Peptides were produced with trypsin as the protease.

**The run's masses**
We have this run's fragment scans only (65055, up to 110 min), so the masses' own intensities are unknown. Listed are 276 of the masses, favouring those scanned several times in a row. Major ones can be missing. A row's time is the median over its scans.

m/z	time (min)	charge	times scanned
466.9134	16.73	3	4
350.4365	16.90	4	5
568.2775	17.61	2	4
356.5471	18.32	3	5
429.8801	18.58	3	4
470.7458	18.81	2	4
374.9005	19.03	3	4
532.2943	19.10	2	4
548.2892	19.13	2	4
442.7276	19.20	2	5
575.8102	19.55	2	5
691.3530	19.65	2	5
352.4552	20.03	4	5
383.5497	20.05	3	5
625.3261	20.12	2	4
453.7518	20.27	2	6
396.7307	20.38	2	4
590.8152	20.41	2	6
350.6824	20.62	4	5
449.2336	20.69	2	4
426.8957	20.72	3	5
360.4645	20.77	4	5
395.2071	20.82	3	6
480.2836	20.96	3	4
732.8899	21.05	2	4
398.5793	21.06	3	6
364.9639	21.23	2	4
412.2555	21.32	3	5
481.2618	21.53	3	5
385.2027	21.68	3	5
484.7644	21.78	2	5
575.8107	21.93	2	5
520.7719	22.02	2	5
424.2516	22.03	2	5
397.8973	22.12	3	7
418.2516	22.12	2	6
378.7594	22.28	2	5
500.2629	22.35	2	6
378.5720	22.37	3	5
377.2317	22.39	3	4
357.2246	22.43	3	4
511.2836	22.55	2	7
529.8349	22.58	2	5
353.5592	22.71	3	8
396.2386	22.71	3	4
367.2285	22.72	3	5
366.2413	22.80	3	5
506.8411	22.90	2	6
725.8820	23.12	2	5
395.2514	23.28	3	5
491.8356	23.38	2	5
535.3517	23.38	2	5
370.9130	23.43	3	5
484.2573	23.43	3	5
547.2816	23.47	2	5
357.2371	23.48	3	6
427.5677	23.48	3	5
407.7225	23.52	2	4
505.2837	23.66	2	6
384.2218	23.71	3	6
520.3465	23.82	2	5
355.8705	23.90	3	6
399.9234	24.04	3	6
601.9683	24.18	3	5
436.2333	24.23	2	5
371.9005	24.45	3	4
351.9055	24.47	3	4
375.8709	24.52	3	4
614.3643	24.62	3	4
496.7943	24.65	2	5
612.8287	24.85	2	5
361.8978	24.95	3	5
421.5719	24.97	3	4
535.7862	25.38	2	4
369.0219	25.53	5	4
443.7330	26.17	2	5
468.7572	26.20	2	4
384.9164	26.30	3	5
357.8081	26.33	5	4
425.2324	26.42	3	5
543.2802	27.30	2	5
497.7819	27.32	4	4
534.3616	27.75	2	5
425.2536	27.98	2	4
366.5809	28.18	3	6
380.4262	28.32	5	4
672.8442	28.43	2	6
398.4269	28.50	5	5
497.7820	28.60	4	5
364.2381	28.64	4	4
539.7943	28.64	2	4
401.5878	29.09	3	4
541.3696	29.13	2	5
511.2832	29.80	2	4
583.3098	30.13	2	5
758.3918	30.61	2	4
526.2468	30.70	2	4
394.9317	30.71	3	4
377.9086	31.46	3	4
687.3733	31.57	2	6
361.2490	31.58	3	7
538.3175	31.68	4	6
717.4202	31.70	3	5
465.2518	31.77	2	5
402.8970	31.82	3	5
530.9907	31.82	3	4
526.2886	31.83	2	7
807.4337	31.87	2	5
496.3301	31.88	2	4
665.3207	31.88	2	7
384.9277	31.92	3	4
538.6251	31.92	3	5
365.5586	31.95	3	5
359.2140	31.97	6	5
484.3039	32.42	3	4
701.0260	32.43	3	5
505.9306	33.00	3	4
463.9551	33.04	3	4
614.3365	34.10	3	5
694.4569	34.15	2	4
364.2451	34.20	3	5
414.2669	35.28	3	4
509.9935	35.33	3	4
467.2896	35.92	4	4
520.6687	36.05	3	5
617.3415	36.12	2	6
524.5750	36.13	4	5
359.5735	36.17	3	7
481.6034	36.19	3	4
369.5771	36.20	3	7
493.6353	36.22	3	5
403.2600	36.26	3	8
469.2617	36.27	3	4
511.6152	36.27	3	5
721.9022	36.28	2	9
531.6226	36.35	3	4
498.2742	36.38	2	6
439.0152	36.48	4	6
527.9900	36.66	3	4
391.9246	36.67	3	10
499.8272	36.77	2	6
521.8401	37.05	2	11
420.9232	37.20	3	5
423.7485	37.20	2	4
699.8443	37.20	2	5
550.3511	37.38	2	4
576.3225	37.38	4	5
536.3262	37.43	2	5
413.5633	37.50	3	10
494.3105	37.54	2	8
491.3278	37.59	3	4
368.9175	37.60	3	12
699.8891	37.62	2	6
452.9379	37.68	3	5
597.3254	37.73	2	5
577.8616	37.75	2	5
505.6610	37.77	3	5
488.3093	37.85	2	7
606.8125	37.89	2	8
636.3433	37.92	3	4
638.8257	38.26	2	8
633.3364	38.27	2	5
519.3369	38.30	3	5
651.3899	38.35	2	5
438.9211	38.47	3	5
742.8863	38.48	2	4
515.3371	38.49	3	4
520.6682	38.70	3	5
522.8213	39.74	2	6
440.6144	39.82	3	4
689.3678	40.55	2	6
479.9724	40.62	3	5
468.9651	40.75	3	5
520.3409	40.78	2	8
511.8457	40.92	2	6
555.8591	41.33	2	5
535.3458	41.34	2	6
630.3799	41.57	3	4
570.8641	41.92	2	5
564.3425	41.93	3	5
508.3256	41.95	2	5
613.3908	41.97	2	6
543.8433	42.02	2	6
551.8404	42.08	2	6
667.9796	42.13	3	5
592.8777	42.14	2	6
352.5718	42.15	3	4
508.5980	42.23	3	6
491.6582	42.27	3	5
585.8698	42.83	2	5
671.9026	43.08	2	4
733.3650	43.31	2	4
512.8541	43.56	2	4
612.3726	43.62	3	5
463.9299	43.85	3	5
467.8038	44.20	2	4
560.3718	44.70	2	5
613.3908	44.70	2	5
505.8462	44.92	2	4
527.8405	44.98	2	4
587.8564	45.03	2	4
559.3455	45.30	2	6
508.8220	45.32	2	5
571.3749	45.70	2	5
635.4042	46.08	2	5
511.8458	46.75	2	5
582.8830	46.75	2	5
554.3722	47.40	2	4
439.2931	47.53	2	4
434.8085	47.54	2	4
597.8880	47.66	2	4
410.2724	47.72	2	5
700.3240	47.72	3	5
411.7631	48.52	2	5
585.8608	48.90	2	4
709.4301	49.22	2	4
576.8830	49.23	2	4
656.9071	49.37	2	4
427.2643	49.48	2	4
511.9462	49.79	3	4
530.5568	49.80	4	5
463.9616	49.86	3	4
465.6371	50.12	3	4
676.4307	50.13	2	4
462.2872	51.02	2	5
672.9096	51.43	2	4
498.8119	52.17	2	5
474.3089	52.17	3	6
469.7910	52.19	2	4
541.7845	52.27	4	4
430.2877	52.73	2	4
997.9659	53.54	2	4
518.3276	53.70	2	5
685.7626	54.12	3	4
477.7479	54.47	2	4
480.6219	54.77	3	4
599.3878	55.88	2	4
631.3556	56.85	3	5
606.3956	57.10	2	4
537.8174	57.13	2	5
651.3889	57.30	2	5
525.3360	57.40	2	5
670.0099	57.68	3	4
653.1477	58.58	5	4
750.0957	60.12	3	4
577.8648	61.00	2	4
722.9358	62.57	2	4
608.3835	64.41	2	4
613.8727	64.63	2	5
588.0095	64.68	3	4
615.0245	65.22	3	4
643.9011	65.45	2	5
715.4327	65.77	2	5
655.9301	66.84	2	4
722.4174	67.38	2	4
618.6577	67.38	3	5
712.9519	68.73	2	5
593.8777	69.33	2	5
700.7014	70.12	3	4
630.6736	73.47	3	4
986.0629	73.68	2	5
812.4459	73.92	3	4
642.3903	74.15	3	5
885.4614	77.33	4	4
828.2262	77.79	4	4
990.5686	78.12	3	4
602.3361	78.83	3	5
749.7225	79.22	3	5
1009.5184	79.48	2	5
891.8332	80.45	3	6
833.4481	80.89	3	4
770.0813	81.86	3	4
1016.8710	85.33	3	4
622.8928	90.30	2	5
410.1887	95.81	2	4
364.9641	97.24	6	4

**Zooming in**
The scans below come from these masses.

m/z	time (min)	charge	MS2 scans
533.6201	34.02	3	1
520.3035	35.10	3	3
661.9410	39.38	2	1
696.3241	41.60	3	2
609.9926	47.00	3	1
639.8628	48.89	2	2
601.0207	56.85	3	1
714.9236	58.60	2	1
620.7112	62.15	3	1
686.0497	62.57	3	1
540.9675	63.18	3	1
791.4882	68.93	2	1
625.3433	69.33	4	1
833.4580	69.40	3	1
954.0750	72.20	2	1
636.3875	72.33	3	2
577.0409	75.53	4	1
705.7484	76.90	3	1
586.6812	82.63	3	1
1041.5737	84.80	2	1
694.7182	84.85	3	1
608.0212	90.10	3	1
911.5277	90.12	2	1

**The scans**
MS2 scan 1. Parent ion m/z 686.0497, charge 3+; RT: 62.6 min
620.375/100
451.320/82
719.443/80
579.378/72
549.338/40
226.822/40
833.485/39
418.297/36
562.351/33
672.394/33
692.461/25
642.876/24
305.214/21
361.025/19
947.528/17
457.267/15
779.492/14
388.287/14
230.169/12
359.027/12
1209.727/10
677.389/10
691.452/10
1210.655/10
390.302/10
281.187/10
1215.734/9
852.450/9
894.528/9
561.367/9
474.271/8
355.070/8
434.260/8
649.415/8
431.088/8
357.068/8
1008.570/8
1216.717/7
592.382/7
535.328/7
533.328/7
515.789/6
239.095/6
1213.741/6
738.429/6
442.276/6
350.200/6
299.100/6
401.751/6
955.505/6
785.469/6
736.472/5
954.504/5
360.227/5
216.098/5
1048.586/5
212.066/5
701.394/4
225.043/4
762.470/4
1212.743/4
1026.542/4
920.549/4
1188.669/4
Hits:
1) [TMTpro]-IMAVNNTNDSLQK[TMTpro], 0.99
Peak identities:
620.375/100 b3
451.320/82 y1
719.443/80 b4
579.378/72 y2
549.338/40 b2
226.822/40 n/a
833.485/39 b5
418.297/36 b1
562.351/33 y2-NH3
672.394/33 n/a
692.461/25 y3
642.876/24 n/a
305.214/21 intact tag
361.025/19 n/a
947.528/17 b6
457.267/15 n/a
779.492/14 y4
388.287/14 n/a
230.169/12 n/a
359.027/12 n/a
1209.727/10 n/a
677.389/10 n/a
691.452/10 a4
1210.655/10 n/a
390.302/10 a1
281.187/10 n/a
1215.734/9 n/a
852.450/9 n/a
894.528/9 y5
561.367/9 y2-H2O
474.271/8 n/a
355.070/8 n/a
434.260/8 n/a
649.415/8 n/a
431.088/8 n/a
357.068/8 n/a
1008.570/8 y6
1216.717/7 n/a
592.382/7 a3
535.328/7 n/a
533.328/7 n/a
515.789/6 n/a
239.095/6 n/a
1213.741/6 n/a
738.429/6 n/a
442.276/6 n/a
350.200/6 n/a
299.100/6 n/a
401.751/6 n/a
955.505/6 n/a
785.469/6 n/a
736.472/5 n/a
954.504/5 n/a
360.227/5 n/a
216.098/5 internal-NT
1048.586/5 n/a
212.066/5 n/a
701.394/4 n/a
225.043/4 n/a
762.470/4 y4-NH3
1212.743/4 n/a
1026.542/4 n/a
920.549/4 n/a
1188.669/4 n/a

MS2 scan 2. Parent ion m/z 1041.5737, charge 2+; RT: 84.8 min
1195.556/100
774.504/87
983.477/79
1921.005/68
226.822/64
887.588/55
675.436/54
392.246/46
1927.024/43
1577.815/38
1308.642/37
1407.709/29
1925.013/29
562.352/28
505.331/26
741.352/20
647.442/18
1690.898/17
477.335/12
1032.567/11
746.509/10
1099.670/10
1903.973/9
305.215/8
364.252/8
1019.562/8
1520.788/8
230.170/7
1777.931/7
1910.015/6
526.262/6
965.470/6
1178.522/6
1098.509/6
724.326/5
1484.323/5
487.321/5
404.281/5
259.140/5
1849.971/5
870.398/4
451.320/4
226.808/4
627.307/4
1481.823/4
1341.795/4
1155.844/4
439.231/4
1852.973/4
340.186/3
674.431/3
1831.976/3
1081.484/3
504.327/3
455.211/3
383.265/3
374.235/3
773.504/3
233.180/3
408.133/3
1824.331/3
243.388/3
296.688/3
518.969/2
Hits:
1) [TMTpro]-SIGLVIPDLENTSYTR, 0.99
Peak identities:
1195.556/100 y10
774.504/87 b5
983.477/79 y8
1921.005/68 n/a
226.822/64 n/a
887.588/55 b6
675.436/54 b4
392.246/46 b1
1927.024/43 n/a
1577.815/38 y14
1308.642/37 y11
1407.709/29 y12
1925.013/29 n/a
562.352/28 b3
505.331/26 b2
741.352/20 y6
647.442/18 a4
1690.898/17 y15
477.335/12 a2
1032.567/11 precursor-H2O^2+
746.509/10 a5
1099.670/10 b8
1903.973/9 n/a
305.215/8 intact tag
364.252/8 a1
1019.562/8 n/a
1520.788/8 y13
230.170/7 n/a
1777.931/7 n/a
1910.015/6 n/a
526.262/6 y4
965.470/6 y8-H2O
1178.522/6 y10-NH3
1098.509/6 y9
724.326/5 y6-NH3
1484.323/5 n/a
487.321/5 b2-H2O
404.281/5 n/a
259.140/5 y2-NH3
1849.971/5 n/a
870.398/4 y7
451.320/4 n/a
226.808/4 n/a
627.307/4 y5
1481.823/4 n/a
1341.795/4 b10
1155.844/4 n/a
439.231/4 y3
1852.973/4 n/a
340.186/3 n/a
674.431/3 n/a
1831.976/3 n/a
1081.484/3 y9-NH3
504.327/3 n/a
455.211/3 internal-PDLE
383.265/3 internal-IGLV
374.235/3 n/a
773.504/3 n/a
233.180/3 n/a
408.133/3 n/a
1824.331/3 n/a
243.388/3 n/a
296.688/3 n/a
518.969/2 n/a

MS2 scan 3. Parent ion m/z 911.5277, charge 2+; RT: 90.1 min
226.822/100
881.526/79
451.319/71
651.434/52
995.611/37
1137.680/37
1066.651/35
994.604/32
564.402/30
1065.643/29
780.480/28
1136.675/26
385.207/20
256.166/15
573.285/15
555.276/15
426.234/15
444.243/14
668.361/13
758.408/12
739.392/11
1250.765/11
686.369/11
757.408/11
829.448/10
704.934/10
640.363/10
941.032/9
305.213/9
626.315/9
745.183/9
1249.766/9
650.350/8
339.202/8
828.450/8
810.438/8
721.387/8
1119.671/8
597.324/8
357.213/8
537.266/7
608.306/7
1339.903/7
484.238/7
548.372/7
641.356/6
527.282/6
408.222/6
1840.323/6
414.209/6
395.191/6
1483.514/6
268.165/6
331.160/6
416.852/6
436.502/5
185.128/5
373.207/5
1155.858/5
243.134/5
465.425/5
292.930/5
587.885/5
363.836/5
Hits:
1) AALESTLAAITESLK[TMTpro], 0.99
Peak identities:
226.822/100 n/a
881.526/79 y5
451.319/71 y1
651.434/52 y3
995.611/37 y6 iso1
1137.680/37 y8 iso1
1066.651/35 y7 iso1
994.604/32 y6
564.402/30 y2
1065.643/29 y7
780.480/28 y4
1136.675/26 y8
385.207/20 b4
256.166/15 b3
573.285/15 b6
555.276/15 b6-H2O
426.234/15 n/a
444.243/14 n/a
668.361/13 b7-H2O
758.408/12 n/a
739.392/11 b8-H2O
1250.765/11 y9 iso1
686.369/11 b7
757.408/11 b8
829.448/10 n/a
704.934/10 n/a
640.363/10 n/a
941.032/9 n/a
305.213/9 intact tag
626.315/9 n/a
745.183/9 n/a
1249.766/9 y9
650.350/8 n/a
339.202/8 n/a
828.450/8 b9
810.438/8 b9-H2O
721.387/8 n/a
1119.671/8 n/a
597.324/8 n/a
357.213/8 a4
537.266/7 n/a
608.306/7 n/a
1339.903/7 n/a
484.238/7 n/a
548.372/7 n/a
641.356/6 n/a
527.282/6 n/a
408.222/6 n/a
1840.323/6 n/a
414.209/6 n/a
395.191/6 n/a
1483.514/6 n/a
268.165/6 n/a
331.160/6 n/a
416.852/6 n/a
436.502/5 n/a
185.128/5 internal-AL
373.207/5 internal-STLA
1155.858/5 n/a
243.134/5 internal-LE
465.425/5 n/a
292.930/5 n/a
587.885/5 n/a
363.836/5 n/a

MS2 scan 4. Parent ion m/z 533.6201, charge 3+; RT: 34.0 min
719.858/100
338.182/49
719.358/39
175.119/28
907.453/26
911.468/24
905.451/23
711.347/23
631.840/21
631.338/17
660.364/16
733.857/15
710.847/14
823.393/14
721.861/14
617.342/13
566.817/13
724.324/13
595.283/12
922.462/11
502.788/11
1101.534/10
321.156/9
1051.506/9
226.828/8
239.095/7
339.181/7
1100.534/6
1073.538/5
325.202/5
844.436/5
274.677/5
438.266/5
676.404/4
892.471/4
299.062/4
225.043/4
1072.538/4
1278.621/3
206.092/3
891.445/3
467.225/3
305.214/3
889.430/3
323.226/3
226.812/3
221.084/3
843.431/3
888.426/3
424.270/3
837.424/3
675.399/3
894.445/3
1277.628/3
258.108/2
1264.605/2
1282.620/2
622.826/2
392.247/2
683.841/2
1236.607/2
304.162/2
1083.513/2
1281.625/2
Hits:
1) [TMTpro]-SREVVEQEYR, 0.99
Peak identities:
719.858/100 n/a
338.182/49 y2
719.358/39 n/a
175.119/28 y1
907.453/26 n/a
911.468/24 n/a
905.451/23 n/a
711.347/23 n/a
631.840/21 b8^2+ iso1
631.338/17 b8^2+
660.364/16 b3-NH3
733.857/15 n/a
710.847/14 n/a
823.393/14 y6
721.861/14 n/a
617.342/13 n/a
566.817/13 b7^2+
724.324/13 y5
595.283/12 y4
922.462/11 y7
502.788/11 b6^2+
1101.534/10 n/a
321.156/9 y2-NH3
1051.506/9 y8
226.828/8 n/a
239.095/7 n/a
339.181/7 n/a
1100.534/6 n/a
1073.538/5 n/a
325.202/5 n/a
844.436/5 n/a
274.677/5 b2^2+
438.266/5 b5^2+
676.404/4 n/a
892.471/4 n/a
299.062/4 n/a
225.043/4 n/a
1072.538/4 n/a
1278.621/3 n/a
206.092/3 n/a
891.445/3 n/a
467.225/3 y3
305.214/3 intact tag
889.430/3 n/a
323.226/3 n/a
226.812/3 n/a
221.084/3 n/a
843.431/3 n/a
888.426/3 n/a
424.270/3 n/a
837.424/3 n/a
675.399/3 n/a
894.445/3 n/a
1277.628/3 n/a
258.108/2 n/a
1264.605/2 n/a
1282.620/2 n/a
622.826/2 b8-NH3^2+
392.247/2 b1
683.841/2 n/a
1236.607/2 n/a
304.162/2 n/a
1083.513/2 n/a
1281.625/2 n/a

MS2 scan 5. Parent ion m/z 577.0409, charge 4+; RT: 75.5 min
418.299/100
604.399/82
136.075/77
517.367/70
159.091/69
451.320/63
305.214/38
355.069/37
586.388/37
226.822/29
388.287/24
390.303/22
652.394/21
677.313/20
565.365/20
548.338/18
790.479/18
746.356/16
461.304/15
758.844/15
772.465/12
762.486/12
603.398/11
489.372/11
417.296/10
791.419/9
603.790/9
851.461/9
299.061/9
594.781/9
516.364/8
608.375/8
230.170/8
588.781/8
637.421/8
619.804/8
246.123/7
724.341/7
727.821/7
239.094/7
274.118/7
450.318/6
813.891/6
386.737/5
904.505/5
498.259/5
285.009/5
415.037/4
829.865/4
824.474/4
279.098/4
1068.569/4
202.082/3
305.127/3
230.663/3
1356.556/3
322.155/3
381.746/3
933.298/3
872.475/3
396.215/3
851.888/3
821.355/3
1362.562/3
Hits: no confident match

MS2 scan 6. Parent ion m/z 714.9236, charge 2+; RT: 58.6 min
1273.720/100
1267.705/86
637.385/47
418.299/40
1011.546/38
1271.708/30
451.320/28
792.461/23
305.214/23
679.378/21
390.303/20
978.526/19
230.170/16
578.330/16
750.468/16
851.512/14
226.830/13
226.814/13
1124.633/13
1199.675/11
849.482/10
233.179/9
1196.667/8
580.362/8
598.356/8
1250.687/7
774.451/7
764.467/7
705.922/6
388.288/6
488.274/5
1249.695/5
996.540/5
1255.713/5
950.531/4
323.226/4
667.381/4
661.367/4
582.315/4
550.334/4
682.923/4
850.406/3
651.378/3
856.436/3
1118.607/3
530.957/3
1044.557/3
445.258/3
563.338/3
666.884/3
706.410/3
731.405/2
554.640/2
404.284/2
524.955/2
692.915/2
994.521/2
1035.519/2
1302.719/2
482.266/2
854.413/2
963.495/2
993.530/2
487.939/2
Hits:
1) [TMTpro]-IC[Carbamidomethyl]TLGEK[TMTpro], 0.99
Peak identities:
1273.720/100 n/a
1267.705/86 n/a
637.385/47 y3
418.299/40 b1
1011.546/38 y6
1271.708/30 n/a
451.320/28 y1
792.461/23 b4
305.214/23 intact tag
679.378/21 b3
390.303/20 a1
978.526/19 b6
230.170/16 n/a
578.330/16 b2
750.468/16 y4
851.512/14 y5
226.830/13 n/a
226.814/13 n/a
1124.633/13 n/a
1199.675/11 n/a
849.482/10 b5
233.179/9 n/a
1196.667/8 n/a
580.362/8 y2
598.356/8 n/a
1250.687/7 n/a
774.451/7 b4-H2O
764.467/7 a4
705.922/6 precursor-H2O^2+
388.288/6 n/a
488.274/5 n/a
1249.695/5 n/a
996.540/5 n/a
1255.713/5 n/a
950.531/4 a6
323.226/4 n/a
667.381/4 n/a
661.367/4 b3-H2O
582.315/4 n/a
550.334/4 a2
682.923/4 n/a
850.406/3 n/a
651.378/3 a3
856.436/3 n/a
1118.607/3 n/a
530.957/3 n/a
1044.557/3 n/a
445.258/3 n/a
563.338/3 y2-NH3
666.884/3 n/a
706.410/3 precursor-NH3^2+
731.405/2 n/a
554.640/2 n/a
404.284/2 n/a
524.955/2 n/a
692.915/2 n/a
994.521/2 y6-NH3
1035.519/2 n/a
1302.719/2 n/a
482.266/2 n/a
854.413/2 n/a
963.495/2 n/a
993.530/2 y6-H2O
487.939/2 n/a

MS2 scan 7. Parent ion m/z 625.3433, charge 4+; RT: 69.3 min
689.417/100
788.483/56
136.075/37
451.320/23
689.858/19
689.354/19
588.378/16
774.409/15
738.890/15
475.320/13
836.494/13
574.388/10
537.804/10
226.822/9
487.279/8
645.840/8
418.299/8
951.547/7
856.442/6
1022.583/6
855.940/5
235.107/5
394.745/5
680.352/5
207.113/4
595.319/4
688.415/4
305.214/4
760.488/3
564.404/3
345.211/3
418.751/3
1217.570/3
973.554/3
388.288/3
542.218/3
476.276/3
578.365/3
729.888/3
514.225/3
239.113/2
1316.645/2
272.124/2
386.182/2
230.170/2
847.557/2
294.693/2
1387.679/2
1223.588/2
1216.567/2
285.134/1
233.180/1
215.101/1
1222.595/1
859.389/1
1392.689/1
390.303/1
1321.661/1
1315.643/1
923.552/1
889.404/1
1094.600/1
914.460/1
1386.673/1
Hits:
1) [TMTpro]-LGVDVYAVSTDTHFTHK[TMTpro], 0.95
Peak identities:
689.417/100 b4
788.483/56 b5
136.075/37 immonium Y
451.320/23 y1
689.858/19 y9^2+ iso1
689.354/19 y9^2+
588.378/16 y2
774.409/15 y11^2+
738.890/15 y10^2+
475.320/13 b2
836.494/13 y4
574.388/10 b3
537.804/10 y6^2+
226.822/9 n/a
487.279/8 y5^2+
645.840/8 y8^2+
418.299/8 b1
951.547/7 b6
856.442/6 y12^2+ iso1
1022.583/6 b7
855.940/5 y12^2+
235.107/5 internal-YA
394.745/5 n/a
680.352/5 y9-H2O^2+
207.113/4 internal-YA-CO
595.319/4 y7^2+
688.415/4 n/a
305.214/4 intact tag
760.488/3 a5
564.404/3 n/a
345.211/3 n/a
418.751/3 y4^2+
1217.570/3 n/a
973.554/3 y5
388.288/3 n/a
542.218/3 n/a
476.276/3 n/a
578.365/3 n/a
729.888/3 y10-H2O^2+
514.225/3 n/a
239.113/2 internal-TH
1316.645/2 n/a
272.124/2 internal-GVD
386.182/2 internal-THF
230.170/2 n/a
847.557/2 n/a
294.693/2 y2^2+
1387.679/2 n/a
1223.588/2 n/a
1216.567/2 n/a
285.134/1 internal-HF
233.180/1 n/a
215.101/1 internal-VD
1222.595/1 n/a
859.389/1 n/a
1392.689/1 n/a
390.303/1 a1
1321.661/1 n/a
1315.643/1 n/a
923.552/1 a6
889.404/1 n/a
1094.600/1 n/a
914.460/1 n/a
1386.673/1 n/a

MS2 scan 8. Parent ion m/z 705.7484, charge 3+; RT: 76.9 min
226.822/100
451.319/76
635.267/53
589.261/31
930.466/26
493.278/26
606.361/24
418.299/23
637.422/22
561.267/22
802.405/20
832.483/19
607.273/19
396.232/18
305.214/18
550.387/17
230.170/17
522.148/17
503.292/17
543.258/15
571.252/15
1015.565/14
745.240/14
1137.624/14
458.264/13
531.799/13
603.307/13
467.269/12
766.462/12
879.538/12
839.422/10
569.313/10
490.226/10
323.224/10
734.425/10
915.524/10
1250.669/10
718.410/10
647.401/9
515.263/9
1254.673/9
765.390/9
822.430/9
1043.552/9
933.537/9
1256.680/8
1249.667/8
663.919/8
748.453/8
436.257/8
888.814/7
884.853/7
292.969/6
Hits:
1) [TMTpro]-ITQGQTFGVIESVK[TMTpro], 0.99
Peak identities:
226.822/100 n/a
451.319/76 y1
635.267/53 n/a
589.261/31 n/a
930.466/26 n/a
493.278/26 n/a
606.361/24 n/a
418.299/23 b1
637.422/22 y3
561.267/22 n/a
802.405/20 n/a
832.483/19 b5
607.273/19 n/a
396.232/18 n/a
305.214/18 intact tag
550.387/17 y2
230.170/17 n/a
522.148/17 n/a
503.292/17 n/a
543.258/15 n/a
571.252/15 n/a
1015.565/14 n/a
745.240/14 n/a
1137.624/14 b8
458.264/13 n/a
531.799/13 n/a
603.307/13 n/a
467.269/12 n/a
766.462/12 y4
879.538/12 y5
839.422/10 n/a
569.313/10 n/a
490.226/10 n/a
323.224/10 n/a
734.425/10 n/a
915.524/10 b6-H2O
1250.669/10 n/a
718.410/10 n/a
647.401/9 b3
515.263/9 n/a
1254.673/9 n/a
765.390/9 n/a
822.430/9 n/a
1043.552/9 n/a
933.537/9 b6
1256.680/8 n/a
1249.667/8 n/a
663.919/8 n/a
748.453/8 y4-H2O
436.257/8 n/a
888.814/7 n/a
884.853/7 n/a
292.969/6 n/a

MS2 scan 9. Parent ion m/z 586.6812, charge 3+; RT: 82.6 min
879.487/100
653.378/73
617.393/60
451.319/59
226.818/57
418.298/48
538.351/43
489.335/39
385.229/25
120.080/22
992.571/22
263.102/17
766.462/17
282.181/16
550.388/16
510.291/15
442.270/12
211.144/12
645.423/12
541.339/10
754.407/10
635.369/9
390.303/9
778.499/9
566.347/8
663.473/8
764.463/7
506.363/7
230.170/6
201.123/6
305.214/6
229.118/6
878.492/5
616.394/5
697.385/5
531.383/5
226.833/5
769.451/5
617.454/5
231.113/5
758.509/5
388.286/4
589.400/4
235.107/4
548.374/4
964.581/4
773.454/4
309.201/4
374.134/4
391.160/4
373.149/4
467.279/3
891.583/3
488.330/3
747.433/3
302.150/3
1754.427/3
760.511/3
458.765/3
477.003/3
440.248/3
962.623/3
Hits:
1) [TMTpro]-LAQFDLIDSK[TMTpro], 0.99
Peak identities:
879.487/100 b5
653.378/73 y3
617.393/60 b3
451.319/59 y1
226.818/57 n/a
418.298/48 b1
538.351/43 y2
489.335/39 b2
385.229/25 n/a
120.080/22 immonium F
992.571/22 b6
263.102/17 internal-FD
766.462/17 y4
282.181/16 n/a
550.388/16 n/a
510.291/15 n/a
442.270/12 n/a
211.144/12 n/a
645.423/12 n/a
541.339/10 n/a
754.407/10 n/a
635.369/9 y3-H2O
390.303/9 a1
778.499/9 n/a
566.347/8 n/a
663.473/8 n/a
764.463/7 b4
506.363/7 n/a
230.170/6 n/a
201.123/6 internal-DL-CO
305.214/6 intact tag
229.118/6 internal-DL
878.492/5 n/a
616.394/5 n/a
697.385/5 n/a
531.383/5 n/a
226.833/5 n/a
769.451/5 n/a
617.454/5 n/a
231.113/5 n/a
758.509/5 n/a
388.286/4 n/a
589.400/4 a3
235.107/4 internal-FD-CO
548.374/4 n/a
964.581/4 a6
773.454/4 n/a
309.201/4 n/a
374.134/4 n/a
391.160/4 internal-QFD
373.149/4 n/a
467.279/3 n/a
891.583/3 n/a
488.330/3 n/a
747.433/3 b4-NH3
302.150/3 n/a
1754.427/3 n/a
760.511/3 n/a
458.765/3 n/a
477.003/3 n/a
440.248/3 n/a
962.623/3 n/a

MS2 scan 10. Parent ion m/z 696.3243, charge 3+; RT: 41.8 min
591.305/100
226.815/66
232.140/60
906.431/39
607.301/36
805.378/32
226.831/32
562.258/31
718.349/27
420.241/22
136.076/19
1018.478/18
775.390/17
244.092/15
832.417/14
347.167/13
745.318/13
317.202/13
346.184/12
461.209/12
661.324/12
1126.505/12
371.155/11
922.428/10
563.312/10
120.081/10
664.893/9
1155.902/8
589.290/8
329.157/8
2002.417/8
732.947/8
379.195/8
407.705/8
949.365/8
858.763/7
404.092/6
Hits: none found

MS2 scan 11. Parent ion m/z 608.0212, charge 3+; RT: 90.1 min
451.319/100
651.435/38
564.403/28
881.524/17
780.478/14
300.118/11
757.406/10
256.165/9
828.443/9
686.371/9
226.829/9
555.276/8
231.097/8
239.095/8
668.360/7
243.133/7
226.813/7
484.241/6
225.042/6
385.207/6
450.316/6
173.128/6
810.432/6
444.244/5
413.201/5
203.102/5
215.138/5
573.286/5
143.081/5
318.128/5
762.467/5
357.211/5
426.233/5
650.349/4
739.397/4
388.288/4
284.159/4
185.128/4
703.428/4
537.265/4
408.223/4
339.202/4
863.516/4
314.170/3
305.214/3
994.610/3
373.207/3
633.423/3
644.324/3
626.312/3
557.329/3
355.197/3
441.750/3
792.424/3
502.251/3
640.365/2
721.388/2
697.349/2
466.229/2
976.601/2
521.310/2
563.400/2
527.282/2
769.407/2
Same neutral mass as scan 3, at another charge and at about the same time. Recurring here: that scan's b8, b9, y1, y2, y3, y4, y5 and y6.
Hits:
1) AALESTLAAITESLK[TMTpro], 0.99
Peak identities:
451.319/100 y1
651.435/38 y3
564.403/28 y2
881.524/17 y5
780.478/14 y4
300.118/11 internal-EST-H2O
757.406/10 b8
256.165/9 b3
828.443/9 b9
686.371/9 b7
226.829/9 n/a
555.276/8 b6-H2O
231.097/8 internal-TE
239.095/8 n/a
668.360/7 b7-H2O
243.133/7 internal-LE
226.813/7 n/a
484.241/6 n/a
225.042/6 n/a
385.207/6 b4
450.316/6 n/a
173.128/6 n/a
810.432/6 b9-H2O
444.244/5 n/a
413.201/5 n/a
203.102/5 internal-TE-CO
215.138/5 internal-TL
573.286/5 b6
143.081/5 b2
318.128/5 internal-EST
762.467/5 y4-H2O
357.211/5 a4
426.233/5 n/a
650.349/4 n/a
739.397/4 b8-H2O
388.288/4 n/a
284.159/4 n/a
185.128/4 internal-AL
703.428/4 n/a
537.265/4 n/a
408.223/4 n/a
339.202/4 n/a
863.516/4 y5-H2O
314.170/3 internal-ALE
305.214/3 intact tag
994.610/3 y6
373.207/3 internal-STLA
633.423/3 y3-H2O
644.324/3 n/a
626.312/3 n/a
557.329/3 n/a
355.197/3 n/a
441.750/3 n/a
792.424/3 n/a
502.251/3 n/a
640.365/2 n/a
721.388/2 n/a
697.349/2 n/a
466.229/2 n/a
976.601/2 y6-H2O
521.310/2 n/a
563.400/2 n/a
527.282/2 n/a
769.407/2 n/a

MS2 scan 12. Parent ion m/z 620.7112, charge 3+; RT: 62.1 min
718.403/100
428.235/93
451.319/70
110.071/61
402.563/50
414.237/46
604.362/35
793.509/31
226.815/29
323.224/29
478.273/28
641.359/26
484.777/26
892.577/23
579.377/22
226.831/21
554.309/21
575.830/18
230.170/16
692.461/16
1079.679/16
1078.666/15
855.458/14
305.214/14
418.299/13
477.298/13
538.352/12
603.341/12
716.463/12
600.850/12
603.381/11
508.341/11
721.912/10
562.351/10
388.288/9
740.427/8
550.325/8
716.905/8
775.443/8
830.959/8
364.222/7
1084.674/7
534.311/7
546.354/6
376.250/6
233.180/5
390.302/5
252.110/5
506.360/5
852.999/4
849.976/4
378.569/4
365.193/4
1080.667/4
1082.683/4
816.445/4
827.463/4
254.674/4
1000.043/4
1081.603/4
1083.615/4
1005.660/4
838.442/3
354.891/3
Hits:
1) [TMTpro]-AIDNHLVTLQK[TMTpro], 0.99
Peak identities:
718.403/100 b4
428.235/93 b5^2+
451.319/70 y1
110.071/61 immonium H
402.563/50 n/a
414.237/46 n/a
604.362/35 b3
793.509/31 y4
226.815/29 n/a
323.224/29 n/a
478.273/28 n/a
641.359/26 n/a
484.777/26 b6^2+
892.577/23 y5
579.377/22 y2
226.831/21 n/a
554.309/21 n/a
575.830/18 b8-H2O^2+
230.170/16 n/a
692.461/16 y3
1079.679/16 n/a
1078.666/15 n/a
855.458/14 b5
305.214/14 intact tag
418.299/13 n/a
477.298/13 n/a
538.352/12 n/a
603.341/12 n/a
716.463/12 n/a
600.850/12 n/a
603.381/11 n/a
508.341/11 n/a
721.912/10 n/a
562.351/10 y2-NH3
388.288/9 n/a
740.427/8 n/a
550.325/8 n/a
716.905/8 n/a
775.443/8 n/a
830.959/8 n/a
364.222/7 n/a
1084.674/7 n/a
534.311/7 b7^2+
546.354/6 n/a
376.250/6 b1
233.180/5 n/a
390.302/5 n/a
252.110/5 internal-NH
506.360/5 n/a
852.999/4 n/a
849.976/4 n/a
378.569/4 n/a
365.193/4 internal-NHL
1080.667/4 n/a
1082.683/4 n/a
816.445/4 n/a
827.463/4 a5
254.674/4 n/a
1000.043/4 n/a
1081.603/4 n/a
1083.615/4 n/a
1005.660/4 y6
838.442/3 b5-NH3
354.891/3 n/a

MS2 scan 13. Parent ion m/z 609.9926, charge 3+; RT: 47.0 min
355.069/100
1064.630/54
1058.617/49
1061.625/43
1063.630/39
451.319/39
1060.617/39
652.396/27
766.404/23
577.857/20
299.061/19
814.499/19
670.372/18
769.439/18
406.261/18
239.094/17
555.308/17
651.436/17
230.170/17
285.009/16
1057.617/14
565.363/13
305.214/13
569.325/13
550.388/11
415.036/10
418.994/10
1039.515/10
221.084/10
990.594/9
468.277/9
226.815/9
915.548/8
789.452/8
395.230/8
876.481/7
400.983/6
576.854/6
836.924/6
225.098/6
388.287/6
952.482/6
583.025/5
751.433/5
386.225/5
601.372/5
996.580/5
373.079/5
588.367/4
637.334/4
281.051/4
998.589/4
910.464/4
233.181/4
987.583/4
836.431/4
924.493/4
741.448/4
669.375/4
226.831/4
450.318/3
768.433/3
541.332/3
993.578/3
Hits:
1) [TMTpro]-YSPNWSHSNK[TMTpro], 0.99
Peak identities:
355.069/100 n/a
1064.630/54 n/a
1058.617/49 n/a
1061.625/43 n/a
1063.630/39 n/a
451.319/39 y1
1060.617/39 n/a
652.396/27 y3
766.404/23 b4
577.857/20 n/a
299.061/19 n/a
814.499/19 n/a
670.372/18 n/a
769.439/18 n/a
406.261/18 n/a
239.094/17 n/a
555.308/17 b2
651.436/17 n/a
230.170/17 n/a
285.009/16 n/a
1057.617/14 n/a
565.363/13 y2
305.214/13 intact tag
569.325/13 n/a
550.388/11 n/a
415.036/10 n/a
418.994/10 n/a
1039.515/10 b6
221.084/10 n/a
990.594/9 n/a
468.277/9 b1
226.815/9 n/a
915.548/8 n/a
789.452/8 y4
395.230/8 y4^2+
876.481/7 y5
400.983/6 n/a
576.854/6 n/a
836.924/6 n/a
225.098/6 n/a
388.287/6 n/a
952.482/6 b5
583.025/5 n/a
751.433/5 n/a
386.225/5 y4-H2O^2+
601.372/5 n/a
996.580/5 n/a
373.079/5 n/a
588.367/4 n/a
637.334/4 y8^2+
281.051/4 n/a
998.589/4 n/a
910.464/4 n/a
233.181/4 n/a
987.583/4 n/a
836.431/4 n/a
924.493/4 a5
741.448/4 n/a
669.375/4 n/a
226.831/4 n/a
450.318/3 n/a
768.433/3 n/a
541.332/3 n/a
993.578/3 n/a

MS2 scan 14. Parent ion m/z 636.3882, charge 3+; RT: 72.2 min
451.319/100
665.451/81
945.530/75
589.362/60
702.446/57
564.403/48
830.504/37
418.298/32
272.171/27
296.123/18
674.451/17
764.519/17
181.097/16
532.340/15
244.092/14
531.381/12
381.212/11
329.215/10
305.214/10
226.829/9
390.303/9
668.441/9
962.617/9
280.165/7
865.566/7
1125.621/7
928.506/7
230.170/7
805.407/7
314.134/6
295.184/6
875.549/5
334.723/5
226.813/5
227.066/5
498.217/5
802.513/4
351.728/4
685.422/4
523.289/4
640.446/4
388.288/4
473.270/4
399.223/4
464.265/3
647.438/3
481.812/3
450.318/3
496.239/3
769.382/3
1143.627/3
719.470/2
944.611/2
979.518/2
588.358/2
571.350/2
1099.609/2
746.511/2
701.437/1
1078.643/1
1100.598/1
Hits:
1) [TMTpro]-INGLQDPTVTLK[TMTpro], 0.99
Peak identities:
451.319/100 y1
665.451/81 y3
945.530/75 b6
589.362/60 b3
702.446/57 b4
564.403/48 y2
830.504/37 b5
418.298/32 b1
272.171/27 n/a
296.123/18 internal-DPT-H2O
674.451/17 a4
764.519/17 y4
181.097/16 n/a
532.340/15 b2
244.092/14 internal-QD
531.381/12 n/a
381.212/11 n/a
329.215/10 n/a
305.214/10 intact tag
226.829/9 n/a
390.303/9 a1
668.441/9 n/a
962.617/9 y6
280.165/7 n/a
865.566/7 y5
1125.621/7 b8-H2O
928.506/7 b6-NH3
230.170/7 n/a
805.407/7 n/a
314.134/6 internal-DPT
295.184/6 n/a
875.549/5 n/a
334.723/5 n/a
226.813/5 n/a
227.066/5 n/a
498.217/5 n/a
802.513/4 a5
351.728/4 n/a
685.422/4 b4-NH3
523.289/4 n/a
640.446/4 n/a
388.288/4 n/a
473.270/4 n/a
399.223/4 internal-PTVT
464.265/3 n/a
647.438/3 y3-H2O
481.812/3 y6^2+
450.318/3 n/a
496.239/3 n/a
769.382/3 n/a
1143.627/3 b8
719.470/2 n/a
944.611/2 y6-H2O
979.518/2 n/a
588.358/2 n/a
571.350/2 b3-H2O
1099.609/2 n/a
746.511/2 y4-H2O
701.437/1 n/a
1078.643/1 n/a
1100.598/1 n/a

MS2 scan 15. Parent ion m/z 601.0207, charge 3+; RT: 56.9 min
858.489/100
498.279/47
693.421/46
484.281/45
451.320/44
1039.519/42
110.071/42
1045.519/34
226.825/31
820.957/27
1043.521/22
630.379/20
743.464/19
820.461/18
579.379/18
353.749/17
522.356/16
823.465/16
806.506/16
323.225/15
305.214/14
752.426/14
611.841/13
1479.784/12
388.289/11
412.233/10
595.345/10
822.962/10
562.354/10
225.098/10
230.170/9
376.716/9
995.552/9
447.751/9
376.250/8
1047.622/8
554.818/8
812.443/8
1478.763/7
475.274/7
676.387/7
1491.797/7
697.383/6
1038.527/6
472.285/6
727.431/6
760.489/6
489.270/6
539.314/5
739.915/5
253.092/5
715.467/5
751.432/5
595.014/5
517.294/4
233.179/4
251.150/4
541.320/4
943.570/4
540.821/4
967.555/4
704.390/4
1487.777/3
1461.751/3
Hits:
1) [TMTpro]-Q[Ammonia-loss]TLIDHLNQK[TMTpro], 0.75
Peak identities:
858.489/100 b5
498.279/47 b6^2+
693.421/46 y3
484.281/45 n/a
451.320/44 y1
1039.519/42 n/a
110.071/42 immonium H
1045.519/34 n/a
226.825/31 n/a
820.957/27 n/a
1043.521/22 n/a
630.379/20 b3
743.464/19 b4
820.461/18 n/a
579.379/18 y2
353.749/17 n/a
522.356/16 n/a
823.465/16 n/a
806.506/16 y4
323.225/15 n/a
305.214/14 intact tag
752.426/14 n/a
611.841/13 b8^2+
1479.784/12 n/a
388.289/11 n/a
412.233/10 n/a
595.345/10 precursor-NH3^3+
822.962/10 n/a
562.354/10 y2-NH3
225.098/10 internal-DH-CO
230.170/9 n/a
376.716/9 n/a
995.552/9 b6
447.751/9 n/a
376.250/8 n/a
1047.622/8 n/a
554.818/8 b7^2+
812.443/8 n/a
1478.763/7 n/a
475.274/7 n/a
676.387/7 n/a
1491.797/7 n/a
697.383/6 n/a
1038.527/6 n/a
472.285/6 y5^2+
727.431/6 n/a
760.489/6 n/a
489.270/6 b6-H2O^2+
539.314/5 n/a
739.915/5 n/a
253.092/5 internal-DH
715.467/5 a4
751.432/5 n/a
595.014/5 precursor-H2O^3+
517.294/4 b2
233.179/4 n/a
251.150/4 internal-HL
541.320/4 n/a
943.570/4 y5
540.821/4 n/a
967.555/4 a6
704.390/4 n/a
1487.777/3 n/a
1461.751/3 n/a

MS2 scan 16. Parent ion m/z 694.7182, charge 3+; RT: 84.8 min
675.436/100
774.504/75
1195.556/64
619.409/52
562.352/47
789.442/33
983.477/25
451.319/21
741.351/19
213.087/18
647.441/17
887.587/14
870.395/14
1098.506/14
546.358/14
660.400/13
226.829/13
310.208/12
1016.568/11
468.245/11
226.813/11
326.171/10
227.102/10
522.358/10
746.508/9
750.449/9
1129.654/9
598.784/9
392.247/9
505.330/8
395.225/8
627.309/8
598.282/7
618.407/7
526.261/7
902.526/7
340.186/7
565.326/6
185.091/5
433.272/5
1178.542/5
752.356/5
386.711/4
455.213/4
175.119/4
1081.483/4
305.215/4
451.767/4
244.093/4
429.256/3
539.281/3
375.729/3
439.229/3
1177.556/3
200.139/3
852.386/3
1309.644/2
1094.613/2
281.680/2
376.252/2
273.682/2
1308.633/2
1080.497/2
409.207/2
The same neutral mass as scan 2, at another charge and at about the same time. The peaks in common include that scan's y4, y5, y6, y7, y8, y9, y10 and y11.
Hits:
1) [TMTpro]-SIGLVIPDLENTSYTR, 0.99
Peak identities:
675.436/100 b4
774.504/75 b5
1195.556/64 y10
619.409/52 n/a
562.352/47 b3
789.442/33 n/a
983.477/25 y8
451.319/21 n/a
741.351/19 y6
213.087/18 internal-PD
647.441/17 a4
887.587/14 b6
870.395/14 y7
1098.506/14 y9
546.358/14 n/a
660.400/13 n/a
226.829/13 n/a
310.208/12 n/a
1016.568/11 n/a
468.245/11 n/a
226.813/11 n/a
326.171/10 internal-IPD
227.102/10 n/a
522.358/10 n/a
746.508/9 a5
750.449/9 n/a
1129.654/9 n/a
598.784/9 y10^2+ iso1
392.247/9 b1
505.330/8 b2
395.225/8 n/a
627.309/8 y5
598.282/7 y10^2+
618.407/7 n/a
526.261/7 y4
902.526/7 n/a
340.186/7 n/a
565.326/6 n/a
185.091/5 internal-PD-CO
433.272/5 n/a
1178.542/5 y10-NH3
752.356/5 n/a
386.711/4 n/a
455.213/4 internal-PDLE
175.119/4 y1
1081.483/4 y9-NH3
305.215/4 intact tag
451.767/4 n/a
244.093/4 internal-EN
429.256/3 n/a
539.281/3 n/a
375.729/3 n/a
439.229/3 y3
1177.556/3 y10-H2O
200.139/3 n/a
852.386/3 y7-H2O
1309.644/2 y11 iso1
1094.613/2 n/a
281.680/2 n/a
376.252/2 n/a
273.682/2 n/a
1308.633/2 y11
1080.497/2 y9-H2O
409.207/2 n/a

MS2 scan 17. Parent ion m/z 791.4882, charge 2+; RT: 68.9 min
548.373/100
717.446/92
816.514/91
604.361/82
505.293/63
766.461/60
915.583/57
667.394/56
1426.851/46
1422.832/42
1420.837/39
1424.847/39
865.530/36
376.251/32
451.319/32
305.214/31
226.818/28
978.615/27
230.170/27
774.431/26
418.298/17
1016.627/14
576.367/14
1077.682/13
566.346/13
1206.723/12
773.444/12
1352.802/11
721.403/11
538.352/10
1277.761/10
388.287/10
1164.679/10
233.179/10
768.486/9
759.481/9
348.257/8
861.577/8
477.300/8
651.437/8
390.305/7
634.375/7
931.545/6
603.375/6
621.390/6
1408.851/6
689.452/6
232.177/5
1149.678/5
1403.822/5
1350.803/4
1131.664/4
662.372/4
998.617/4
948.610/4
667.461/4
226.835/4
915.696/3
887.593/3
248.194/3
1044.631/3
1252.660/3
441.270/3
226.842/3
Hits:
1) [TMTpro]-ISESPLLSK[TMTpro], 0.90
Peak identities:
548.373/100 n/a
717.446/92 n/a
816.514/91 n/a
604.361/82 n/a
505.293/63 n/a
766.461/60 n/a
915.583/57 n/a
667.394/56 n/a
1426.851/46 n/a
1422.832/42 n/a
1420.837/39 n/a
1424.847/39 n/a
865.530/36 n/a
376.251/32 n/a
451.319/32 y1
305.214/31 intact tag
226.818/28 n/a
978.615/27 n/a
230.170/27 n/a
774.431/26 n/a
418.298/17 b1
1016.627/14 a7
576.367/14 n/a
1077.682/13 n/a
566.346/13 n/a
1206.723/12 n/a
773.444/12 n/a
1352.802/11 n/a
721.403/11 b4
538.352/10 y2
1277.761/10 n/a
388.287/10 n/a
1164.679/10 y8
233.179/10 n/a
768.486/9 n/a
759.481/9 n/a
348.257/8 n/a
861.577/8 y5
477.300/8 n/a
651.437/8 y3
390.305/7 a1
634.375/7 b3
931.545/6 b6
603.375/6 n/a
621.390/6 n/a
1408.851/6 n/a
689.452/6 n/a
232.177/5 n/a
1149.678/5 n/a
1403.822/5 n/a
1350.803/4 n/a
1131.664/4 b8
662.372/4 n/a
998.617/4 n/a
948.610/4 y6
667.461/4 n/a
226.835/4 n/a
915.696/3 n/a
887.593/3 n/a
248.194/3 n/a
1044.631/3 b7
1252.660/3 n/a
441.270/3 n/a
226.842/3 n/a

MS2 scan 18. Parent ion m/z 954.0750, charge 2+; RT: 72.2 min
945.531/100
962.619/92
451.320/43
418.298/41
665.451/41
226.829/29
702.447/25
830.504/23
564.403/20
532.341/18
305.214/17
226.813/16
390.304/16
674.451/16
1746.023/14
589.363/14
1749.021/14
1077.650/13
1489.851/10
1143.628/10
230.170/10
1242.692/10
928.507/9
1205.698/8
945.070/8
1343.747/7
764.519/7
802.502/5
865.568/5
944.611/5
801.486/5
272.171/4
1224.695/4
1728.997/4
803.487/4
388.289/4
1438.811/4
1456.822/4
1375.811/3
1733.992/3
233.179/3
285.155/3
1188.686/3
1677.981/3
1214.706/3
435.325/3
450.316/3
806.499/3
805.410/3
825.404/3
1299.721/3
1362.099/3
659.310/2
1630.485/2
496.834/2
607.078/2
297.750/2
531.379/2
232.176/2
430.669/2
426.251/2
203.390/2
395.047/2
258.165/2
The same neutral mass as scan 14, in a different charge state and at about the same time. The peaks in common include that scan's b6, b8, y1, y2, y3, y4, y5 and y6.
Hits:
1) [TMTpro]-INGLQDPTVTLK[TMTpro], 0.99
Peak identities:
945.531/100 b6
962.619/92 y6
451.320/43 y1
418.298/41 b1
665.451/41 y3
226.829/29 n/a
702.447/25 b4
830.504/23 b5
564.403/20 y2
532.341/18 b2
305.214/17 intact tag
226.813/16 n/a
390.304/16 a1
674.451/16 a4
1746.023/14 n/a
589.363/14 b3
1749.021/14 n/a
1077.650/13 y7
1489.851/10 y11
1143.628/10 b8
230.170/10 n/a
1242.692/10 b9
928.507/9 b6-NH3
1205.698/8 y8
945.070/8 precursor-H2O^2+
1343.747/7 b10
764.519/7 y4
802.502/5 n/a
865.568/5 y5
944.611/5 y6-H2O
801.486/5 n/a
272.171/4 n/a
1224.695/4 b9-H2O
1728.997/4 n/a
803.487/4 n/a
388.289/4 n/a
1438.811/4 b11-H2O
1456.822/4 b11
1375.811/3 y10
1733.992/3 n/a
233.179/3 n/a
285.155/3 internal-NGL
1188.686/3 y8-NH3
1677.981/3 n/a
1214.706/3 a9
435.325/3 n/a
450.316/3 n/a
806.499/3 n/a
805.410/3 n/a
825.404/3 n/a
1299.721/3 n/a
1362.099/3 n/a
659.310/2 n/a
1630.485/2 n/a
496.834/2 n/a
607.078/2 n/a
297.750/2 n/a
531.379/2 n/a
232.176/2 n/a
430.669/2 n/a
426.251/2 n/a
203.390/2 n/a
395.047/2 n/a
258.165/2 n/a

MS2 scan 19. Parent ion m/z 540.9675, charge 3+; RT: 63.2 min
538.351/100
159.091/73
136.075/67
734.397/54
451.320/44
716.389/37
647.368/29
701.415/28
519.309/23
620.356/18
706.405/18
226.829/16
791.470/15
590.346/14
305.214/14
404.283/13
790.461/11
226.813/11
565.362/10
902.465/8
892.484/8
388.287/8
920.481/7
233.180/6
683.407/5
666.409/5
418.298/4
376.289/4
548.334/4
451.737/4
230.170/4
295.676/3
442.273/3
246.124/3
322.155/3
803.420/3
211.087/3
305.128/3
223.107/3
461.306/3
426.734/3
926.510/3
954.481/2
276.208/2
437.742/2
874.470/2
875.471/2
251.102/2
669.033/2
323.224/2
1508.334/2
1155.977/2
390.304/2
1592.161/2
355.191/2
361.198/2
Hits:
1) [TMTpro]-VDAGSWYSK[TMTpro], 0.99
Peak identities:
538.351/100 y2
159.091/73 immonium W
136.075/67 immonium Y
734.397/54 b5
451.320/44 y1
716.389/37 b5-H2O
647.368/29 b4
701.415/28 y3
519.309/23 b2
620.356/18 n/a
706.405/18 a5
226.829/16 n/a
791.470/15 n/a
590.346/14 b3
305.214/14 intact tag
404.283/13 b1
790.461/11 n/a
226.813/11 n/a
565.362/10 n/a
902.465/8 b6-H2O
892.484/8 a6
388.287/8 n/a
920.481/7 b6
233.180/6 n/a
683.407/5 y3-H2O
666.409/5 n/a
418.298/4 n/a
376.289/4 a1
548.334/4 n/a
451.737/4 n/a
230.170/4 n/a
295.676/3 n/a
442.273/3 n/a
246.124/3 n/a
322.155/3 n/a
803.420/3 n/a
211.087/3 n/a
305.128/3 n/a
223.107/3 internal-YS-CO
461.306/3 n/a
426.734/3 n/a
926.510/3 n/a
954.481/2 n/a
276.208/2 n/a
437.742/2 n/a
874.470/2 n/a
875.471/2 n/a
251.102/2 internal-YS
669.033/2 n/a
323.224/2 n/a
1508.334/2 n/a
1155.977/2 n/a
390.304/2 n/a
1592.161/2 n/a
355.191/2 n/a
361.198/2 n/a

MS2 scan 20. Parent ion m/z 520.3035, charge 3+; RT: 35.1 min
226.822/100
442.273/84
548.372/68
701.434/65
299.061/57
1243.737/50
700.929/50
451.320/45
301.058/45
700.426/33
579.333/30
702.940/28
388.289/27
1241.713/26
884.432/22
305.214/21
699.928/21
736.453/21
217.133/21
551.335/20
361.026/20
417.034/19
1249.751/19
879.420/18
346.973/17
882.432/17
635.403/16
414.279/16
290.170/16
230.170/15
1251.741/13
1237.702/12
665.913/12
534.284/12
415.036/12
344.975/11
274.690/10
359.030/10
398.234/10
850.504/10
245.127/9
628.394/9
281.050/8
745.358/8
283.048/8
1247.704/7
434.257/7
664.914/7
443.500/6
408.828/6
Hits:
1) [TMTpro]-HHPFTSPK[TMTpro], 0.99
Peak identities:
226.822/100 n/a
442.273/84 b1
548.372/68 y2
701.434/65 n/a
299.061/57 n/a
1243.737/50 n/a
700.929/50 n/a
451.320/45 y1
301.058/45 n/a
700.426/33 n/a
579.333/30 b2
702.940/28 n/a
388.289/27 n/a
1241.713/26 n/a
884.432/22 n/a
305.214/21 intact tag
699.928/21 n/a
736.453/21 y4
217.133/21 n/a
551.335/20 a2
361.026/20 n/a
417.034/19 n/a
1249.751/19 n/a
879.420/18 n/a
346.973/17 n/a
882.432/17 n/a
635.403/16 y3
414.279/16 a1
290.170/16 b2^2+
230.170/15 n/a
1251.741/13 n/a
1237.702/12 n/a
665.913/12 n/a
534.284/12 n/a
415.036/12 n/a
344.975/11 n/a
274.690/10 y2^2+
359.030/10 n/a
398.234/10 n/a
850.504/10 n/a
245.127/9 n/a
628.394/9 n/a
281.050/8 n/a
745.358/8 n/a
283.048/8 n/a
1247.704/7 n/a
434.257/7 n/a
664.914/7 n/a
443.500/6 n/a
408.828/6 n/a

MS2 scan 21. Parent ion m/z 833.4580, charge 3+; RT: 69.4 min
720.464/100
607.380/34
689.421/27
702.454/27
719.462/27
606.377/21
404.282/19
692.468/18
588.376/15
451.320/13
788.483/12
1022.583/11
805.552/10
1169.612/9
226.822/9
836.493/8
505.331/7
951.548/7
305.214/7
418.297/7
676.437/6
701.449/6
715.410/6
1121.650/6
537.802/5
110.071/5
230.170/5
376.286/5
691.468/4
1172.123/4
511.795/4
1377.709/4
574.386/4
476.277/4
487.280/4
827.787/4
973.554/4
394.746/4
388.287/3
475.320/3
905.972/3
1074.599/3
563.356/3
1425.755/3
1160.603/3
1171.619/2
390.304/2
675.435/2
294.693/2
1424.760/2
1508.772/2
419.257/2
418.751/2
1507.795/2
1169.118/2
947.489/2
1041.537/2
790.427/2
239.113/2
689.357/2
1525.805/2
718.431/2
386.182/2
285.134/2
Same neutral mass as scan 7, in a different charge state and at about the same time. The peaks in common include scan 7's y2, y2^2+, y4, y4^2+, y5, y5^2+, y6^2+ and y9^2+.
Hits:
1) [TMTpro]-LGVDVYAVSTDTHFTHK[TMTpro], 0.99
Peak identities:
720.464/100 n/a
607.380/34 n/a
689.421/27 b4
702.454/27 n/a
719.462/27 n/a
606.377/21 n/a
404.282/19 n/a
692.468/18 n/a
588.376/15 y2
451.320/13 y1
788.483/12 b5
1022.583/11 b7
805.552/10 n/a
1169.612/9 n/a
226.822/9 n/a
836.493/8 y4
505.331/7 n/a
951.548/7 b6
305.214/7 intact tag
418.297/7 b1
676.437/6 n/a
701.449/6 n/a
715.410/6 n/a
1121.650/6 b8
537.802/5 y6^2+
110.071/5 immonium H
230.170/5 n/a
376.286/5 n/a
691.468/4 n/a
1172.123/4 n/a
511.795/4 n/a
1377.709/4 y9
574.386/4 b3
476.277/4 n/a
487.280/4 y5^2+
827.787/4 precursor-NH3^3+
973.554/4 y5
394.746/4 n/a
388.287/3 n/a
475.320/3 b2
905.972/3 n/a
1074.599/3 y6
563.356/3 n/a
1425.755/3 b11 iso1
1160.603/3 n/a
1171.619/2 y7-H2O
390.304/2 a1
675.435/2 n/a
294.693/2 y2^2+
1424.760/2 b11
1508.772/2 n/a
419.257/2 y4^2+ iso1
418.751/2 y4^2+
1507.795/2 b12-H2O
1169.118/2 n/a
947.489/2 n/a
1041.537/2 n/a
790.427/2 n/a
239.113/2 n/a
689.357/2 y9^2+
1525.805/2 b12
718.431/2 n/a
386.182/2 internal-THF
285.134/2 n/a

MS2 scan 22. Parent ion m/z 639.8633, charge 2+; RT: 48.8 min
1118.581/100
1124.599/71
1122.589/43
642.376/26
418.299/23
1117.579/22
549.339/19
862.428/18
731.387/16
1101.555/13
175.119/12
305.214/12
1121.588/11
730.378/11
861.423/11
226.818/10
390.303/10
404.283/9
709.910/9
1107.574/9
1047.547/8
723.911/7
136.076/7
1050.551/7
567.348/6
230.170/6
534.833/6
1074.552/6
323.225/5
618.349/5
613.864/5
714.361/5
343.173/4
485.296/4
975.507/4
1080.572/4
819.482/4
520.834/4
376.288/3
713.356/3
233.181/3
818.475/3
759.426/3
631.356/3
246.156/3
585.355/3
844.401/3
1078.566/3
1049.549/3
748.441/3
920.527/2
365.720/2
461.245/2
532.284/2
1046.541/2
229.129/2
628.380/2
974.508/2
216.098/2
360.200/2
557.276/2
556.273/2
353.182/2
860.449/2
Hits:
1) [TMTpro]-IMPTATNAR, 0.99
Peak identities:
1118.581/100 n/a
1124.599/71 n/a
1122.589/43 n/a
642.376/26 n/a
418.299/23 b1
1117.579/22 n/a
549.339/19 b2
862.428/18 n/a
731.387/16 n/a
1101.555/13 n/a
175.119/12 y1
305.214/12 intact tag
1121.588/11 n/a
730.378/11 y7
861.423/11 y8
226.818/10 n/a
390.303/10 a1
404.283/9 n/a
709.910/9 n/a
1107.574/9 n/a
1047.547/8 n/a
723.911/7 n/a
136.076/7 n/a
1050.551/7 n/a
567.348/6 n/a
230.170/6 n/a
534.833/6 n/a
1074.552/6 n/a
323.225/5 n/a
618.349/5 n/a
613.864/5 n/a
714.361/5 n/a
343.173/4 y3-NH3
485.296/4 n/a
975.507/4 n/a
1080.572/4 n/a
819.482/4 n/a
520.834/4 n/a
376.288/3 n/a
713.356/3 y7-NH3
233.181/3 n/a
818.475/3 b5
759.426/3 n/a
631.356/3 n/a
246.156/3 y2
585.355/3 n/a
844.401/3 y8-NH3
1078.566/3 n/a
1049.549/3 n/a
748.441/3 n/a
920.527/2 n/a
365.720/2 n/a
461.245/2 y4
532.284/2 y5
1046.541/2 n/a
229.129/2 y2-NH3
628.380/2 b3-H2O
974.508/2 n/a
216.098/2 n/a
360.200/2 y3
557.276/2 n/a
556.273/2 n/a
353.182/2 n/a
860.449/2 n/a

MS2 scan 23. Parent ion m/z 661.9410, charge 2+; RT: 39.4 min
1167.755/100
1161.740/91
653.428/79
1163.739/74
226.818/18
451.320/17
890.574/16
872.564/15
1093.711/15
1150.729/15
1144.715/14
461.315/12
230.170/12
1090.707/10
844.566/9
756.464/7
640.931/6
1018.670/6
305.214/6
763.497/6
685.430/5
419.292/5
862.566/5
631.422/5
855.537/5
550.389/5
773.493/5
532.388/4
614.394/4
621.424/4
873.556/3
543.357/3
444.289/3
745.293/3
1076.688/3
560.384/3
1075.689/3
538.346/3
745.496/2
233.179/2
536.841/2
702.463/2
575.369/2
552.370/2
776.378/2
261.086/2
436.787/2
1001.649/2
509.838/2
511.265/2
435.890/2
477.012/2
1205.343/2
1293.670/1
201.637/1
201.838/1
Hits:
1) [TMTpro]-RVAAAVK[TMTpro], 0.99
Peak identities:
1167.755/100 n/a
1161.740/91 n/a
653.428/79 precursor-NH3^2+
1163.739/74 n/a
226.818/18 n/a
451.320/17 y1
890.574/16 n/a
872.564/15 b6
1093.711/15 n/a
1150.729/15 n/a
1144.715/14 n/a
461.315/12 b1
230.170/12 n/a
1090.707/10 n/a
844.566/9 a6
756.464/7 b5-NH3
640.931/6 n/a
1018.670/6 n/a
305.214/6 intact tag
763.497/6 y5
685.430/5 b4-NH3
419.292/5 n/a
862.566/5 y6
631.422/5 b3
855.537/5 b6-NH3
550.389/5 y2
773.493/5 b5
532.388/4 a2
614.394/4 b3-NH3
621.424/4 y3
873.556/3 n/a
543.357/3 b2-NH3
444.289/3 n/a
745.293/3 n/a
1076.688/3 n/a
560.384/3 b2
1075.689/3 n/a
538.346/3 n/a
745.496/2 a5
233.179/2 n/a
536.841/2 n/a
702.463/2 b4
575.369/2 n/a
552.370/2 n/a
776.378/2 n/a
261.086/2 n/a
436.787/2 b6^2+
1001.649/2 n/a
509.838/2 n/a
511.265/2 n/a
435.890/2 n/a
477.012/2 n/a
1205.343/2 n/a
1293.670/1 n/a
201.637/1 n/a
201.838/1 n/a

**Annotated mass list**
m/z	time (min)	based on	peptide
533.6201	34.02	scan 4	[TMTpro]-SREVVEQEYR
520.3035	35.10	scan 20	[TMTpro]-HHPFTSPK[TMTpro]
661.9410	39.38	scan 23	[TMTpro]-RVAAAVK[TMTpro]
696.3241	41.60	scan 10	unlabelled
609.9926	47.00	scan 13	[TMTpro]-YSPNWSHSNK[TMTpro]
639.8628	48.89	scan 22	[TMTpro]-IMPTATNAR
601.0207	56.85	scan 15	[TMTpro]-Q[Ammonia-loss]TLIDHLNQK[TMTpro] (uncertain)
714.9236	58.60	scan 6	[TMTpro]-IC[Carbamidomethyl]TLGEK[TMTpro]
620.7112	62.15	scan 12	[TMTpro]-AIDNHLVTLQK[TMTpro]
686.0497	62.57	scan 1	[TMTpro]-IMAVNNTNDSLQK[TMTpro]
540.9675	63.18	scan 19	[TMTpro]-VDAGSWYSK[TMTpro]
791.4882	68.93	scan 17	[TMTpro]-ISESPLLSK[TMTpro]
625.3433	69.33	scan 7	[TMTpro]-LGVDVYAVSTDTHFTHK[TMTpro]
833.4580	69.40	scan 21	[TMTpro]-LGVDVYAVSTDTHFTHK[TMTpro]
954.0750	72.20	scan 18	[TMTpro]-INGLQDPTVTLK[TMTpro]
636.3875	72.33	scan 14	[TMTpro]-INGLQDPTVTLK[TMTpro]
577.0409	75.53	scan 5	unlabelled
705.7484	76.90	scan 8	[TMTpro]-ITQGQTFGVIESVK[TMTpro]
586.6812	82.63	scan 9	[TMTpro]-LAQFDLIDSK[TMTpro]
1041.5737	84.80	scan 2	[TMTpro]-SIGLVIPDLENTSYTR
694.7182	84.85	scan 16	[TMTpro]-SIGLVIPDLENTSYTR
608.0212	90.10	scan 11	AALESTLAAITESLK[TMTpro]
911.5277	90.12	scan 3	AALESTLAAITESLK[TMTpro]